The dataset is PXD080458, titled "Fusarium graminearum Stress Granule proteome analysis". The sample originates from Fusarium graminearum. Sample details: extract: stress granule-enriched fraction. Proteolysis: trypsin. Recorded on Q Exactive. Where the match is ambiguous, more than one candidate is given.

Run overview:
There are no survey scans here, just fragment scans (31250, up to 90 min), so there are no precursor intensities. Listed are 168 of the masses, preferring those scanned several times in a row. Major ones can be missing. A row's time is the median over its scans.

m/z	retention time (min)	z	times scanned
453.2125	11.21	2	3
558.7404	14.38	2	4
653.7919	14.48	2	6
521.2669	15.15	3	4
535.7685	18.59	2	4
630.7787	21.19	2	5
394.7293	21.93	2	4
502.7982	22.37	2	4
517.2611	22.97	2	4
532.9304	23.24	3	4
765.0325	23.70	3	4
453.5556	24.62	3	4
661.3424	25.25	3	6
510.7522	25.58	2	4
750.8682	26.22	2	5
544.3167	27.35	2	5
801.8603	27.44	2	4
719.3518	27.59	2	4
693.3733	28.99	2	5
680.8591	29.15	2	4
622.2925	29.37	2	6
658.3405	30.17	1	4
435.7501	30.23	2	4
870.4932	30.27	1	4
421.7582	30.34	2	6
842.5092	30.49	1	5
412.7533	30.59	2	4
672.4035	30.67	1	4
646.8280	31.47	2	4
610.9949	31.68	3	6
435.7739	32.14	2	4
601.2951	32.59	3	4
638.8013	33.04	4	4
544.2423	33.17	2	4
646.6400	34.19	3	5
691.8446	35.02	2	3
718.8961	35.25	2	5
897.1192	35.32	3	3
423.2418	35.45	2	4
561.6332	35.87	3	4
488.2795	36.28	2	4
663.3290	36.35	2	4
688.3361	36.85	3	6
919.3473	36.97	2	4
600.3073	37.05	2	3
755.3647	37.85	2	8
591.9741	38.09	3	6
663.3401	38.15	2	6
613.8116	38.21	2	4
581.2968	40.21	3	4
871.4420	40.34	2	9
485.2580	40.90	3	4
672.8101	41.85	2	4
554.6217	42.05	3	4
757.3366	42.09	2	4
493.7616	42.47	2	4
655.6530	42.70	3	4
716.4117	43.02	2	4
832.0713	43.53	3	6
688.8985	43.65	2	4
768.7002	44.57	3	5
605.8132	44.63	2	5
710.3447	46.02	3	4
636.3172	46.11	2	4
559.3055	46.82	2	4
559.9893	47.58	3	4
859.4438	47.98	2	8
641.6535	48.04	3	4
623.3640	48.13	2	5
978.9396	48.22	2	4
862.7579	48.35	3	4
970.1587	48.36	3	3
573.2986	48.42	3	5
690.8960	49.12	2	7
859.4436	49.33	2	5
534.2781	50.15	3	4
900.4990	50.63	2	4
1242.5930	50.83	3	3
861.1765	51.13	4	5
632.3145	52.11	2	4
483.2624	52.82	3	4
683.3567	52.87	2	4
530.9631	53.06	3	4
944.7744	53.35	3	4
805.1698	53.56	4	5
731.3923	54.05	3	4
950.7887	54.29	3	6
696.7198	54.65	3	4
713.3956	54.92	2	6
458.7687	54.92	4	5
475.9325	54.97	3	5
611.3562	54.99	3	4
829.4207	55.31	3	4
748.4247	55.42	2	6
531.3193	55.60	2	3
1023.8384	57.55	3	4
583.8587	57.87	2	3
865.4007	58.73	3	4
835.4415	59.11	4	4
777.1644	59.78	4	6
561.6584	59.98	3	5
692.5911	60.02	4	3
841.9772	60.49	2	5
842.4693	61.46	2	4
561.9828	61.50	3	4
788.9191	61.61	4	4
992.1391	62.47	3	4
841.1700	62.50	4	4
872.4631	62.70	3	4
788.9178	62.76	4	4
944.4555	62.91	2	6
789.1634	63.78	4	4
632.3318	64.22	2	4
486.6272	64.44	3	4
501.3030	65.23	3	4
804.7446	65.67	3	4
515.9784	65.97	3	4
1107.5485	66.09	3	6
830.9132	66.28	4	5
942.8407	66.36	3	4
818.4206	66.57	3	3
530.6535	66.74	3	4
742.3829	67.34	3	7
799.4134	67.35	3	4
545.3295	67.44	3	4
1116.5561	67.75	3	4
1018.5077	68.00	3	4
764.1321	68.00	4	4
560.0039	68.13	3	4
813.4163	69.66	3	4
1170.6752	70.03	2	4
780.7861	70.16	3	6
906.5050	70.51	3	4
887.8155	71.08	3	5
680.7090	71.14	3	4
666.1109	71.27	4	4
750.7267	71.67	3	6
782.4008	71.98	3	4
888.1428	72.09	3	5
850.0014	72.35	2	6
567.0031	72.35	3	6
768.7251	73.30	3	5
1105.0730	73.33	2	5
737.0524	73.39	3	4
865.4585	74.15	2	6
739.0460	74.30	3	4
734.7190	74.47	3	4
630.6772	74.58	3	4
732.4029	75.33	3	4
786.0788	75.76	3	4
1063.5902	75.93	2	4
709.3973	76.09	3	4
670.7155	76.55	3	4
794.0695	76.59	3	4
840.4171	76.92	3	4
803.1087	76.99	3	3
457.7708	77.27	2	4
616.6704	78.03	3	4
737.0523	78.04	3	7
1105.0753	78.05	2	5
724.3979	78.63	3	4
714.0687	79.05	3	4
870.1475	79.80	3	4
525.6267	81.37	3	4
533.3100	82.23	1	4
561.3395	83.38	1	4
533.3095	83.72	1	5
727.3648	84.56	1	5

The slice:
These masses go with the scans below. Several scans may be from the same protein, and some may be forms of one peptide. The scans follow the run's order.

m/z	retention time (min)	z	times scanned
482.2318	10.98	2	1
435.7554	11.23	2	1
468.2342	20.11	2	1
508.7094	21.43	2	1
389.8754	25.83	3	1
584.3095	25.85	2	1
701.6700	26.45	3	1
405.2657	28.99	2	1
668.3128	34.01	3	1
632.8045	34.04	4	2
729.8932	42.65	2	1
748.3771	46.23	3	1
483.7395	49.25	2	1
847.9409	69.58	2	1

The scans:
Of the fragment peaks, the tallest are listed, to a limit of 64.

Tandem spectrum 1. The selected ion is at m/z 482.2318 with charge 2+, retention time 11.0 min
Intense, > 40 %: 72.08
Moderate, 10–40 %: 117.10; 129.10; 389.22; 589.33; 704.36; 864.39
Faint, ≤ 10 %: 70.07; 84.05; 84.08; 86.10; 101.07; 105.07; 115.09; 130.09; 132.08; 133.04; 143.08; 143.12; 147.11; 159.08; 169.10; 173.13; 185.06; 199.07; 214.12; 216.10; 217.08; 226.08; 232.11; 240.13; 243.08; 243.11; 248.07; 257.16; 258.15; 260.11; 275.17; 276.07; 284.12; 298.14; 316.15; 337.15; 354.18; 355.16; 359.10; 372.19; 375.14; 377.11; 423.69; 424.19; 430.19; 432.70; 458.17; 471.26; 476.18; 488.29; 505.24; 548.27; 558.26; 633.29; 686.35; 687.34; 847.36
Annotated peaks: imm V 72.08; imm Q-NH3 84.05; imm K-NH3 84.08; imm Q 101.07; y1-H2O+ 129.10; y1-NH3+ 130.09; imm C(cam) 133.04; y1+ 147.11; int(DT-H2O) 199.07; int(VN) 214.12; int(DT) 217.08; a2+ 232.11; int(NQ) 243.11; int(C[Carbamidomethyl]D-CO) 248.07; y2-H2O+ 257.16; y2-NH3+ 258.15; b2+ 260.11; y2+ 275.17; int(C[Carbamidomethyl]D) 276.07; int(DTV-H2O) 298.14; int(DTV) 316.15; int(C[Carbamidomethyl]DT-H2O) 359.10; y3-NH3+ 372.19; b3+ 375.14; int(C[Carbamidomethyl]DT) 377.11; y3+ 389.22; y7-H2O++ 423.69; y7-NH3++ 424.19; y7++ 432.70; b4-H2O+ 458.17; y4-NH3+ 471.26; b4+ 476.18; y4+ 488.29; y5+ 589.33; y6-H2O+ 686.35; y6-NH3+ 687.34; y6+ 704.36; y7-NH3+ 847.36; y7+ 864.39
Suggested sequence: VC[Carbamidomethyl]DTVNQK
P(correct): 99%
Source protein: ditrans,polycis-polyprenyl diphosphate synthase [(2E,6E)-farnesyldiphosphate specific] (FUG_LOCUS580529, A0A2H3G6X7, Gibberella zeae)

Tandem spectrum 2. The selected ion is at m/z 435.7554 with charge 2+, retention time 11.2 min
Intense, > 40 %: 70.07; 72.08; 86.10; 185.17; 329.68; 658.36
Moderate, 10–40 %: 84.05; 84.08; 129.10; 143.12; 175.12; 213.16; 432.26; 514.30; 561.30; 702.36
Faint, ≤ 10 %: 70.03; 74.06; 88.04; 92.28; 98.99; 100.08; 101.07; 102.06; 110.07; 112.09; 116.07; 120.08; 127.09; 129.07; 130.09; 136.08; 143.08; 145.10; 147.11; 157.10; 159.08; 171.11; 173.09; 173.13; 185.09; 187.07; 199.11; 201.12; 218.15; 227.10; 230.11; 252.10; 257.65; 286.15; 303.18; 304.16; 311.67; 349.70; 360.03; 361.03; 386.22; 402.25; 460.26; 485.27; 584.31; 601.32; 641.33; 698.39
Annotated peaks: imm P 70.07; imm V 72.08; imm E-H2O 84.05; imm K-NH3 84.08; imm L/I 86.10; imm E 102.06; imm R-NH3 112.09; y1+ 175.12; a2+ 185.17; int(PE-CO) 199.11; b2+ 213.16; int(PE) 227.10; y2+ 304.16; y5++ 329.68; y6++ 386.22; y3+ 432.26; y4+ 561.30; y5-NH3+ 641.33; y5+ 658.36
Suggested sequence: VLPEKER
P(correct): 99%
Source protein: ditrans,polycis-polyprenyl diphosphate synthase [(2E,6E)-farnesyldiphosphate specific] (FUG_LOCUS580529, A0A2H3G6X7, Gibberella zeae)

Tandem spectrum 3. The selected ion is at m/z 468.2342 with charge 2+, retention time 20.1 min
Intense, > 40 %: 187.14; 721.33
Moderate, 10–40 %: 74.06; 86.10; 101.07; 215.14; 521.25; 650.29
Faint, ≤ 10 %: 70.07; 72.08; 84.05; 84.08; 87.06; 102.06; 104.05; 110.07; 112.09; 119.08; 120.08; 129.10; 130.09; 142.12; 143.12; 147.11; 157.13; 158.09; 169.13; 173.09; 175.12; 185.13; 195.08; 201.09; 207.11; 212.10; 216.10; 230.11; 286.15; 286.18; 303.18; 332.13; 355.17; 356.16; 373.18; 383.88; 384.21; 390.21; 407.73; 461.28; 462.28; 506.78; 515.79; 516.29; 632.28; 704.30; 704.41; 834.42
Annotated peaks: a1+ 74.06; imm E-H2O 84.05; imm L/I 86.10; imm Q 101.07; imm E 102.06; imm M 104.05; imm R-NH3 112.09; int(LA-CO) 157.13; y1-NH3+ 158.09; int(AE-CO) 173.09; y1+ 175.12; int(LA) 185.13; a2+ 187.14; int(AE) 201.09; b2+ 215.14; int(SQ) 216.10; y2-NH3+ 286.15; b3+ 286.18; y2+ 303.18; int(AEM) 332.13; y3-NH3+ 373.18; y3+ 390.21; y4+ 521.25; y5-H2O+ 632.28; y5+ 650.29; y6-NH3+ 704.30; y6+ 721.33; y7+ 834.42
Suggested sequence: TLAEMSQR
P(correct): 99%
Source protein: ditrans,polycis-polyprenyl diphosphate synthase [(2E,6E)-farnesyldiphosphate specific] (FUG_LOCUS580529, A0A2H3G6X7, Gibberella zeae)

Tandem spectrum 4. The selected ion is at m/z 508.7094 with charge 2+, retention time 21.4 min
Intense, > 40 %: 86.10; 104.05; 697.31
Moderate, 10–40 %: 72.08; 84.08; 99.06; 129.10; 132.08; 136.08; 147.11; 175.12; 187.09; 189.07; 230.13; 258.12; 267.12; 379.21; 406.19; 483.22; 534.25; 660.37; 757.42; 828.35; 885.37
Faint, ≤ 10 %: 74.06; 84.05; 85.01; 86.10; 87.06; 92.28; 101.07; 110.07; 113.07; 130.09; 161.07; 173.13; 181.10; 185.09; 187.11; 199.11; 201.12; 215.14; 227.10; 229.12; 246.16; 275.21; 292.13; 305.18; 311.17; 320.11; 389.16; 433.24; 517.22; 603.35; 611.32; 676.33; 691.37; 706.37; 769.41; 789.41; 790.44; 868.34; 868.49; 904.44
Annotated peaks: imm Q-NH3 84.05; imm Q 101.07; imm M 104.05; imm Y 136.08; a2+ 161.07; y1+ 175.12; b2+ 189.07; y2+ 246.16; int(YQ) 292.13; b3+ 320.11; y3-NH3+ 389.16; y3+ 406.19; y4-NH3+ 517.22; y4+ 534.25; y5+ 697.31; y6+ 828.35; y7-NH3+ 868.34; y7+ 885.37
Suggested sequence: MGMYQC[Carbamidomethyl]AR
P(correct): 99%
Source protein: Uncharacterized protein (FUG_LOCUS477481, A0A4U9EL60, Gibberella zeae)

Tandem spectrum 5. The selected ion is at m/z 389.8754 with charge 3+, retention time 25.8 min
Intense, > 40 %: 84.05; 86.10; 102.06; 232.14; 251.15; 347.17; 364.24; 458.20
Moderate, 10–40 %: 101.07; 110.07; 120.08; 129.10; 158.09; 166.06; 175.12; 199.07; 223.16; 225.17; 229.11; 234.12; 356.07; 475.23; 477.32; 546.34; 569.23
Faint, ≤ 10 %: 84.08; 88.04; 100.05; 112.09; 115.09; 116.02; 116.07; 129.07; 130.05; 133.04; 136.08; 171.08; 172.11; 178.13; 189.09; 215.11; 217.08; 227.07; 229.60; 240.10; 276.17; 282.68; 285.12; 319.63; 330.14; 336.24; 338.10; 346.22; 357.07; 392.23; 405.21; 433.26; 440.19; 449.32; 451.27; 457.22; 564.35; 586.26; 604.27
Annotated peaks: imm E-H2O 84.05; imm L/I 86.10; imm D 88.04; imm Q 101.07; imm E 102.06; imm H 110.07; imm R-NH3 112.09; y1-NH3+ 158.09; y1+ 175.12; int(SE-CO) 189.09; int(SE-H2O) 199.07; y2-NH3+ 215.11; int(SE) 217.08; a2+ 223.16; y4-H2O++ 229.11; y4-NH3++ 229.60; y2+ 232.14; b2+ 251.15; b5++ 282.68; y3-NH3+ 330.14; a3+ 336.24; b3-H2O+ 346.22; y3+ 347.17; b3+ 364.24; a4+ 449.32; int(HLIS) 451.27; y4-H2O+ 457.22; y4-NH3+ 458.20; y4+ 475.23; b4+ 477.32; b5-H2O+ 546.34; b5+ 564.35; y5-H2O+ 586.26; y5+ 604.27
Suggested sequence: LHLISEQDGR
P(correct): 99%
Source protein: ditrans,polycis-polyprenyl diphosphate synthase [(2E,6E)-farnesyldiphosphate specific] (FUG_LOCUS580529, A0A2H3G6X7, Gibberella zeae)

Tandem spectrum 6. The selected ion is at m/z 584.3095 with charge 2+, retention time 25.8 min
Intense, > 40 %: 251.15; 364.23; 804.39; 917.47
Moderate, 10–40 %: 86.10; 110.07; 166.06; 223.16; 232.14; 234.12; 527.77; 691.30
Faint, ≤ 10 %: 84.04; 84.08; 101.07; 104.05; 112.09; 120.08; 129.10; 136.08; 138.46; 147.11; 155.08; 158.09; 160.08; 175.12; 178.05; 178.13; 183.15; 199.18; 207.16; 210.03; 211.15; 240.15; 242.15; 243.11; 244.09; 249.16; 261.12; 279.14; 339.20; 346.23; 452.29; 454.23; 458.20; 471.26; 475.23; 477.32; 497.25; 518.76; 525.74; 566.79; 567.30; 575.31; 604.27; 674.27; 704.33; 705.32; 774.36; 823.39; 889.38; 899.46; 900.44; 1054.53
Same neutral mass as scan 5, in a different charge state and at about the same time. The peaks in common include scan 5's b2+, b3+, b4+, y1+, y2+, y4+ and y5+.
Annotated peaks: imm E-H2O 84.04; imm L/I 86.10; imm Q 101.07; imm H 110.07; imm R-NH3 112.09; y1-NH3+ 158.09; y1+ 175.12; a2+ 223.16; y2+ 232.14; int(QD) 244.09; b2+ 251.15; b3-H2O+ 346.23; b3+ 364.23; y4-NH3+ 458.20; y4+ 475.23; b4+ 477.32; y9-H2O++ 518.76; y9++ 527.77; precursor-H2O++ 575.31; y5+ 604.27; y6-NH3+ 674.27; y6+ 691.30; y7+ 804.39; y8-H2O+ 899.46; y8-NH3+ 900.44; y8+ 917.47; y9+ 1054.53
Suggested sequence: LHLISEQDGR
P(correct): 99%
Source protein: ditrans,polycis-polyprenyl diphosphate synthase [(2E,6E)-farnesyldiphosphate specific] (FUG_LOCUS580529, A0A2H3G6X7, Gibberella zeae)

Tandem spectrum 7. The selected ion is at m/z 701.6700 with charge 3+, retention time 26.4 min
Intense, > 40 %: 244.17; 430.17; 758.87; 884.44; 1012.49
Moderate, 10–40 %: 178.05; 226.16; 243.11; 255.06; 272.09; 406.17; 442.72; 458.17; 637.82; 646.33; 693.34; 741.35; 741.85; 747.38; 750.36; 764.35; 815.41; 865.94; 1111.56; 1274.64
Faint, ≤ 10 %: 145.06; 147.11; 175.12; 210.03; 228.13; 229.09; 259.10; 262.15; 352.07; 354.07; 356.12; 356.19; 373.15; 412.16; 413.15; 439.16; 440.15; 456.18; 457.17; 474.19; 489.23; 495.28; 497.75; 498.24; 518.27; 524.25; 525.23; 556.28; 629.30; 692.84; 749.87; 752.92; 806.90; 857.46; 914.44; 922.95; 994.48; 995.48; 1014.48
Annotated peaks: b2+ 145.06; y1+ 175.12; int(IN) 228.13; int(NN) 229.09; int(NQ) 243.11; b3+ 259.10; y2+ 262.15; b4-NH3+ 356.12; int(INQ) 356.19; b4+ 373.15; int(NQY) 406.17; y7++ 442.72; b5-H2O+ 456.18; b5-NH3+ 457.17; b5+ 474.19; y8-H2O++ 497.75; y8-NH3++ 498.24; y4+ 518.27; y9++ 556.28; y5-NH3+ 629.30; y10++ 637.82; y5+ 646.33; y11-H2O++ 692.84; y11-NH3++ 693.34; y6+ 747.38; y12-H2O++ 749.87; y12-NH3++ 750.36; y12++ 758.87; y13-NH3++ 806.90; y13++ 815.41; y14++ 865.94; y7+ 884.44; y15-NH3++ 914.44; y15++ 922.95; y8-H2O+ 994.48; y8-NH3+ 995.48; y8+ 1012.49; y9+ 1111.56; y10+ 1274.64
Suggested sequence: SGNNTINQYVQHTQQQSR
P(correct): 99%
Source protein: a variant or close relative of Uncharacterized protein (FUG_LOCUS477481, A0A4U9EL60, Gibberella zeae)

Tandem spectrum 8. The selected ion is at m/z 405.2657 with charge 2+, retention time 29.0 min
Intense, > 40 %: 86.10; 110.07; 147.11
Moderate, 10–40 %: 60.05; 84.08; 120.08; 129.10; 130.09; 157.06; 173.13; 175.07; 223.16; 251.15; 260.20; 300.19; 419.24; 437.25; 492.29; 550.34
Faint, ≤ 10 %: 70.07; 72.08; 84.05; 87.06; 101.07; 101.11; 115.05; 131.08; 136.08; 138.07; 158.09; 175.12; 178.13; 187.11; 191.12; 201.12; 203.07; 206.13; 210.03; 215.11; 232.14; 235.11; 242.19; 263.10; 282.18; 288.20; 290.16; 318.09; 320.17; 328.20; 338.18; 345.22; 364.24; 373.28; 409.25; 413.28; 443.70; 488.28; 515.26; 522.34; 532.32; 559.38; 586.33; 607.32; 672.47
Annotated peaks: imm S 60.05; imm V 72.08; imm K-NH3 84.08; imm L/I 86.10; imm K 101.11; imm H 110.07; y1-H2O+ 129.10; y1-NH3+ 130.09; y1+ 147.11; int(LS-CO) 173.13; int(SV) 187.11; int(LS) 201.12; a2+ 223.16; y2-H2O+ 242.19; b2+ 251.15; y2+ 260.20; int(LSV-H2O) 282.18; int(LSV) 300.19; b3-H2O+ 320.17; b3+ 338.18; y3+ 373.28; a4+ 409.25; int(LSVI) 413.28; b4-H2O+ 419.24; b4+ 437.25; a5+ 522.34; b5-H2O+ 532.32; b5+ 550.34; y5+ 559.38; y6+ 672.47
Suggested sequence: HLSVILK
P(correct): 99%
Source protein: ditrans,polycis-polyprenyl diphosphate synthase [(2E,6E)-farnesyldiphosphate specific] (FUG_LOCUS580529, A0A2H3G6X7, Gibberella zeae)

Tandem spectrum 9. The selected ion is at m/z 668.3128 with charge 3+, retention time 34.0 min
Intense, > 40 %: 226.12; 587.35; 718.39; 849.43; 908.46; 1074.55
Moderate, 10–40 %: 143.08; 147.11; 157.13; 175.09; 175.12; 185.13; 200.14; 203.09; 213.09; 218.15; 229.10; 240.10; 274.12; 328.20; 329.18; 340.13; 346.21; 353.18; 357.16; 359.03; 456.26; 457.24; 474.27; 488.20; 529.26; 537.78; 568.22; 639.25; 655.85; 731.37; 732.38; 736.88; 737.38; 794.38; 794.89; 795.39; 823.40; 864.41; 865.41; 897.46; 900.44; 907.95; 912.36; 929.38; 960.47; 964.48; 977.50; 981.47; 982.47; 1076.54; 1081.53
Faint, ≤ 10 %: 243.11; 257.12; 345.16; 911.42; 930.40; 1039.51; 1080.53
Annotated peaks: b2+ 143.08; y1+ 147.11; int(AM-CO) 175.09; y2-H2O+ 200.14; int(AM) 203.09; y2+ 218.15; int(PQ) 226.12; int(NQ) 243.11; int(QQ) 257.12; b3+ 274.12; y3-H2O+ 328.20; y3-NH3+ 329.18; b4+ 345.16; y3+ 346.21; int(NNQ) 357.16; y4-H2O+ 456.26; y4-NH3+ 457.24; y4+ 474.27; int(PQMM) 488.20; y9-NH3++ 529.26; y9++ 537.78; y5+ 587.35; y6+ 718.39; y7+ 849.43; y15++ 865.41; b9-NH3+ 912.36; b9+ 929.38; y8-NH3+ 960.47; y8+ 977.50; y9+ 1074.55
Suggested sequence: AAMANNQNNPQMMLQQAK
P(correct): 99%
Source protein: Uncharacterized protein (FUG_LOCUS477481, A0A4U9EL60, Gibberella zeae)

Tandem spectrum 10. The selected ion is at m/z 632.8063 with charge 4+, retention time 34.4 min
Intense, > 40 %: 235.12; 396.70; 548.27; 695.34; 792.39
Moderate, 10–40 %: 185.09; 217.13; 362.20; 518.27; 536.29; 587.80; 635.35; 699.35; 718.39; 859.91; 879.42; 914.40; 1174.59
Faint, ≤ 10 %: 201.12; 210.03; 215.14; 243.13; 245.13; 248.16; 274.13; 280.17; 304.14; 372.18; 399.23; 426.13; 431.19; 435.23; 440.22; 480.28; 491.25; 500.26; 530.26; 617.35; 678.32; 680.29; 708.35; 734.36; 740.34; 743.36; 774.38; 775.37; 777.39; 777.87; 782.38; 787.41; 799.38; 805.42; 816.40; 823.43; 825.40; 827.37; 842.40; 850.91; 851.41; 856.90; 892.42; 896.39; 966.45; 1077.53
Annotated peaks: int(PS) 185.09; int(SL) 201.12; int(LT) 215.14; int(PF-CO) 217.13; b2+ 235.12; int(PF) 245.13; y2+ 248.16; b3-H2O+ 304.14; y3+ 362.20; y7++ 396.70; int(PSLT) 399.23; int(PFGE) 431.19; b4+ 435.23; y8++ 440.22; y4+ 491.25; b5-H2O+ 518.27; y5-H2O+ 530.26; b5+ 536.29; y5+ 548.27; b6-H2O+ 617.35; b6+ 635.35; y6+ 695.34; b13-H2O++ 699.35; b13++ 708.35; b7-H2O+ 718.39; int(PHKDDF) 740.34; y7-H2O+ 774.38; y7+ 792.39; b8-H2O+ 805.42; b15-H2O++ 816.40; b8+ 823.43; b15++ 825.40; b16-H2O++ 859.91; y8+ 879.42; y9+ 966.45
Suggested sequence: HPSLTVTSPHKDDFSSPFGENTK
P(correct): 99%
Source protein: ditrans,polycis-polyprenyl diphosphate synthase [(2E,6E)-farnesyldiphosphate specific] (FUG_LOCUS580529, A0A2H3G6X7, Gibberella zeae)

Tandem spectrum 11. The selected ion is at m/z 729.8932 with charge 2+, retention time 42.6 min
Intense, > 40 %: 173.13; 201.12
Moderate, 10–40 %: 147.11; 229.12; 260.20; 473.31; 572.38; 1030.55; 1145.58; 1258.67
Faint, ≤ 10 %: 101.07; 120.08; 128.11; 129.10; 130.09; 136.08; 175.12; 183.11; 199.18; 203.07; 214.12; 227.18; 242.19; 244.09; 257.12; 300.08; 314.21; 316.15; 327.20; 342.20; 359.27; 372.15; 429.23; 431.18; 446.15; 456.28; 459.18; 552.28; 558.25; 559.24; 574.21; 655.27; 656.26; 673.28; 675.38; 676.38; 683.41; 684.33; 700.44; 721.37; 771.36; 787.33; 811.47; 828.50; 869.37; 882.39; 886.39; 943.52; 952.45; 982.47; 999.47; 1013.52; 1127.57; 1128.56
Annotated peaks: imm Q 101.07; y1-H2O+ 129.10; y1-NH3+ 130.09; y1+ 147.11; a2+ 173.13; b2-H2O+ 183.11; int(LL-CO) 199.18; b2+ 201.12; int(DS) 203.07; int(VN) 214.12; int(LL) 227.18; int(LD) 229.12; y2-H2O+ 242.19; int(DQ) 244.09; int(QQ) 257.12; y2+ 260.20; b3+ 314.21; int(LDS) 316.15; int(NVL) 327.20; int(LLD) 342.20; y3+ 359.27; int(DQQ) 372.15; b4+ 429.23; int(LDSD) 431.18; int(DSDQ) 446.15; y4-NH3+ 456.28; int(SDQQ) 459.18; y4+ 473.31; y5+ 572.38; y6-NH3+ 683.41; y6+ 700.44; y7-NH3+ 811.47; y7+ 828.50; y8+ 943.52; y9-NH3+ 1013.52; y9+ 1030.55; y10-H2O+ 1127.57; y10-NH3+ 1128.56; y10+ 1145.58; y11+ 1258.67
Suggested sequence: SLLDSDQQVNVLK
P(correct): 99%
Source protein: Uncharacterized protein (FUG_LOCUS477481, A0A4U9EL60, Gibberella zeae)

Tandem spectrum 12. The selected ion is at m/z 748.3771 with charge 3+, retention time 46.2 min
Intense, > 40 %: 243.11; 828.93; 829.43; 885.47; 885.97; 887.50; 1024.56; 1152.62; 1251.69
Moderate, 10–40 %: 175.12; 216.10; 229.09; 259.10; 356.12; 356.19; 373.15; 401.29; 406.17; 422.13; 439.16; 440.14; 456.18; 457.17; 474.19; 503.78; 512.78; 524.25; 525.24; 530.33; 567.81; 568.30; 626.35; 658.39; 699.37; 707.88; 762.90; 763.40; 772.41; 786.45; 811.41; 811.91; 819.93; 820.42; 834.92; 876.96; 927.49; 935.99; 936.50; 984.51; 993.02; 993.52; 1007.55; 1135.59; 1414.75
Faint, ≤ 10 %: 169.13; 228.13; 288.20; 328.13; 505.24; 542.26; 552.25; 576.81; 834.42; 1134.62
Annotated peaks: int(NT) 216.10; int(IN) 228.13; int(NN) 229.09; int(NQ) 243.11; b3+ 259.10; b4-NH3+ 356.12; int(INQ) 356.19; b4+ 373.15; int(NQY) 406.17; b5-H2O+ 456.18; b5-NH3+ 457.17; y8-H2O++ 503.78; int(NQYV) 505.24; y8++ 512.78; y9-H2O++ 567.81; y9-NH3++ 568.30; y9++ 576.81; y10++ 626.35; y5+ 658.39; y11-NH3++ 699.37; y11++ 707.88; y12-H2O++ 762.90; y12-NH3++ 763.40; y6+ 786.45; y13-H2O++ 819.93; y13-NH3++ 820.42; y13++ 828.93; y13++ M+1 829.43; y14-NH3++ 876.96; y14++ 885.47; y14++ M+1 885.97; y7+ 887.50; y15++ 935.99; y15++ M+1 936.50; y16-NH3++ 984.51; y16++ 993.02; y16++ M+1 993.52; y8+ 1024.56; y9-NH3+ 1135.59; y9+ 1152.62; y10+ 1251.69; y11+ 1414.75
Suggested sequence: SGNNTINQYVQHTQELLRQ
P(correct): 99%
Source protein: Uncharacterized protein (FUG_LOCUS477481, A0A4U9EL60, Gibberella zeae)

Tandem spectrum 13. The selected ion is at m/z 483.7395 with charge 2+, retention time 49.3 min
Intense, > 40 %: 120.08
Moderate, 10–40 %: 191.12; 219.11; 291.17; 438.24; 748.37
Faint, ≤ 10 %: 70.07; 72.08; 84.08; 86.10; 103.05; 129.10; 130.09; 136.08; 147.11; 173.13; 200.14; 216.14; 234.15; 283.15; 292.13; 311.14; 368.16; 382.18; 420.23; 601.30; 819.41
Annotated peaks: imm K-NH3 84.08; imm F 120.08; y1-H2O+ 129.10; y1-NH3+ 130.09; imm Y 136.08; y1+ 147.11; a2+ 191.12; y2-H2O+ 216.14; b2+ 219.11; y2+ 234.15; int(FY-CO) 283.15; y3+ 291.17; int(FGS) 292.13; int(FY) 311.14; int(YFG) 368.16; int(AFY) 382.18; y4-H2O+ 420.23; y4+ 438.24; y5+ 601.30; y6+ 748.37; y7+ 819.41
Suggested sequence: FAFYFGSK
P(correct): 99%
Source protein: ditrans,polycis-polyprenyl diphosphate synthase [(2E,6E)-farnesyldiphosphate specific] (FUG_LOCUS580529, A0A2H3G6X7, Gibberella zeae)

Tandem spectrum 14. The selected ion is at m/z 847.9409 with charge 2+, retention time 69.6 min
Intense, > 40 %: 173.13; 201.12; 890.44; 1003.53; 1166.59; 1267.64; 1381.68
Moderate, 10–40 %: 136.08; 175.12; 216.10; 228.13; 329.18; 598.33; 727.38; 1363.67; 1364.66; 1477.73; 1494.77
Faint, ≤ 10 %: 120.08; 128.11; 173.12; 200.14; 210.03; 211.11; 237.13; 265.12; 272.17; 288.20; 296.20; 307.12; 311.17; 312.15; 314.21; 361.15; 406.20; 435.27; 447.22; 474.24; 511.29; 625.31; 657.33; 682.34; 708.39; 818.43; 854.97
Annotated peaks: imm F 120.08; imm Y 136.08; a2+ 173.13; y1+ 175.12; int(LN-CO) 200.14; b2+ 201.12; int(NT) 216.10; int(LN) 228.13; int(TY-CO) 237.13; int(TY) 265.12; y2+ 288.20; b3-H2O+ 296.20; int(LNT-H2O) 311.17; b3+ 314.21; int(LNT) 329.18; int(IYE) 406.20; y3+ 435.27; b5-H2O+ 511.29; y4+ 598.33; y9-H2O++ 625.31; y10-H2O++ 682.34; y5+ 727.38; y6+ 890.44; y7+ 1003.53; y8+ 1166.59; y9+ 1267.64; y10-H2O+ 1363.67; y10-NH3+ 1364.66; y10+ 1381.68; y11-NH3+ 1477.73; y11+ 1494.77
Suggested sequence: SILNTYIYEYFIR
P(correct): 99%
Source protein: Uncharacterized protein (FUG_LOCUS477481, A0A4U9EL60, Gibberella zeae)

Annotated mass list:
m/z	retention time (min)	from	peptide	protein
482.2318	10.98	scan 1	VC[Carbamidomethyl]DTVNQK	ditrans,polycis-polyprenyl diphosphate synthase [(2E,6E)-farnesyldiphosphate specific] (A0A2H3G6X7)
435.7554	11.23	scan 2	VLPEKER	ditrans,polycis-polyprenyl diphosphate synthase [(2E,6E)-farnesyldiphosphate specific] (A0A2H3G6X7)
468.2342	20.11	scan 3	TLAEMSQR	ditrans,polycis-polyprenyl diphosphate synthase [(2E,6E)-farnesyldiphosphate specific] (A0A2H3G6X7)
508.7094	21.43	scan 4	MGMYQC[Carbamidomethyl]AR	Uncharacterized protein (A0A4U9EL60)
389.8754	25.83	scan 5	LHLISEQDGR	ditrans,polycis-polyprenyl diphosphate synthase [(2E,6E)-farnesyldiphosphate specific] (A0A2H3G6X7)
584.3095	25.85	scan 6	LHLISEQDGR	ditrans,polycis-polyprenyl diphosphate synthase [(2E,6E)-farnesyldiphosphate specific] (A0A2H3G6X7)
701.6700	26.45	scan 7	SGNNTINQYVQHTQQQSR	a variant or close relative of Uncharacterized protein (A0A4U9EL60)
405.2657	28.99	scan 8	HLSVILK	ditrans,polycis-polyprenyl diphosphate synthase [(2E,6E)-farnesyldiphosphate specific] (A0A2H3G6X7)
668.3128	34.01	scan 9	AAMANNQNNPQMMLQQAK	Uncharacterized protein (A0A4U9EL60)
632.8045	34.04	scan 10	HPSLTVTSPHKDDFSSPFGENTK	ditrans,polycis-polyprenyl diphosphate synthase [(2E,6E)-farnesyldiphosphate specific] (A0A2H3G6X7)
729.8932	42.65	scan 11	SLLDSDQQVNVLK	Uncharacterized protein (A0A4U9EL60)
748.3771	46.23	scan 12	SGNNTINQYVQHTQELLRQ	Uncharacterized protein (A0A4U9EL60)
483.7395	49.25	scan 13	FAFYFGSK	ditrans,polycis-polyprenyl diphosphate synthase [(2E,6E)-farnesyldiphosphate specific] (A0A2H3G6X7)
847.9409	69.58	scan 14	SILNTYIYEYFIR	Uncharacterized protein (A0A4U9EL60)

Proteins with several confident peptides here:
- Scans 1, 2, 3, 5, 6, 8, 10 and 13: 7 peptides of ditrans,polycis-polyprenyl diphosphate synthase [(2E,6E)-farnesyldiphosphate specific] (FUG_LOCUS580529, A0A2H3G6X7, Gibberella zeae). These scans cover residues 22-28, 123-129, 178-216, 221-230 and 239-246 of its 326 residues.
- Scans 4, 7, 9, 11, 12 and 14: 6 peptides of Uncharacterized protein (FUG_LOCUS477481, A0A4U9EL60, Gibberella zeae) or of its close relatives.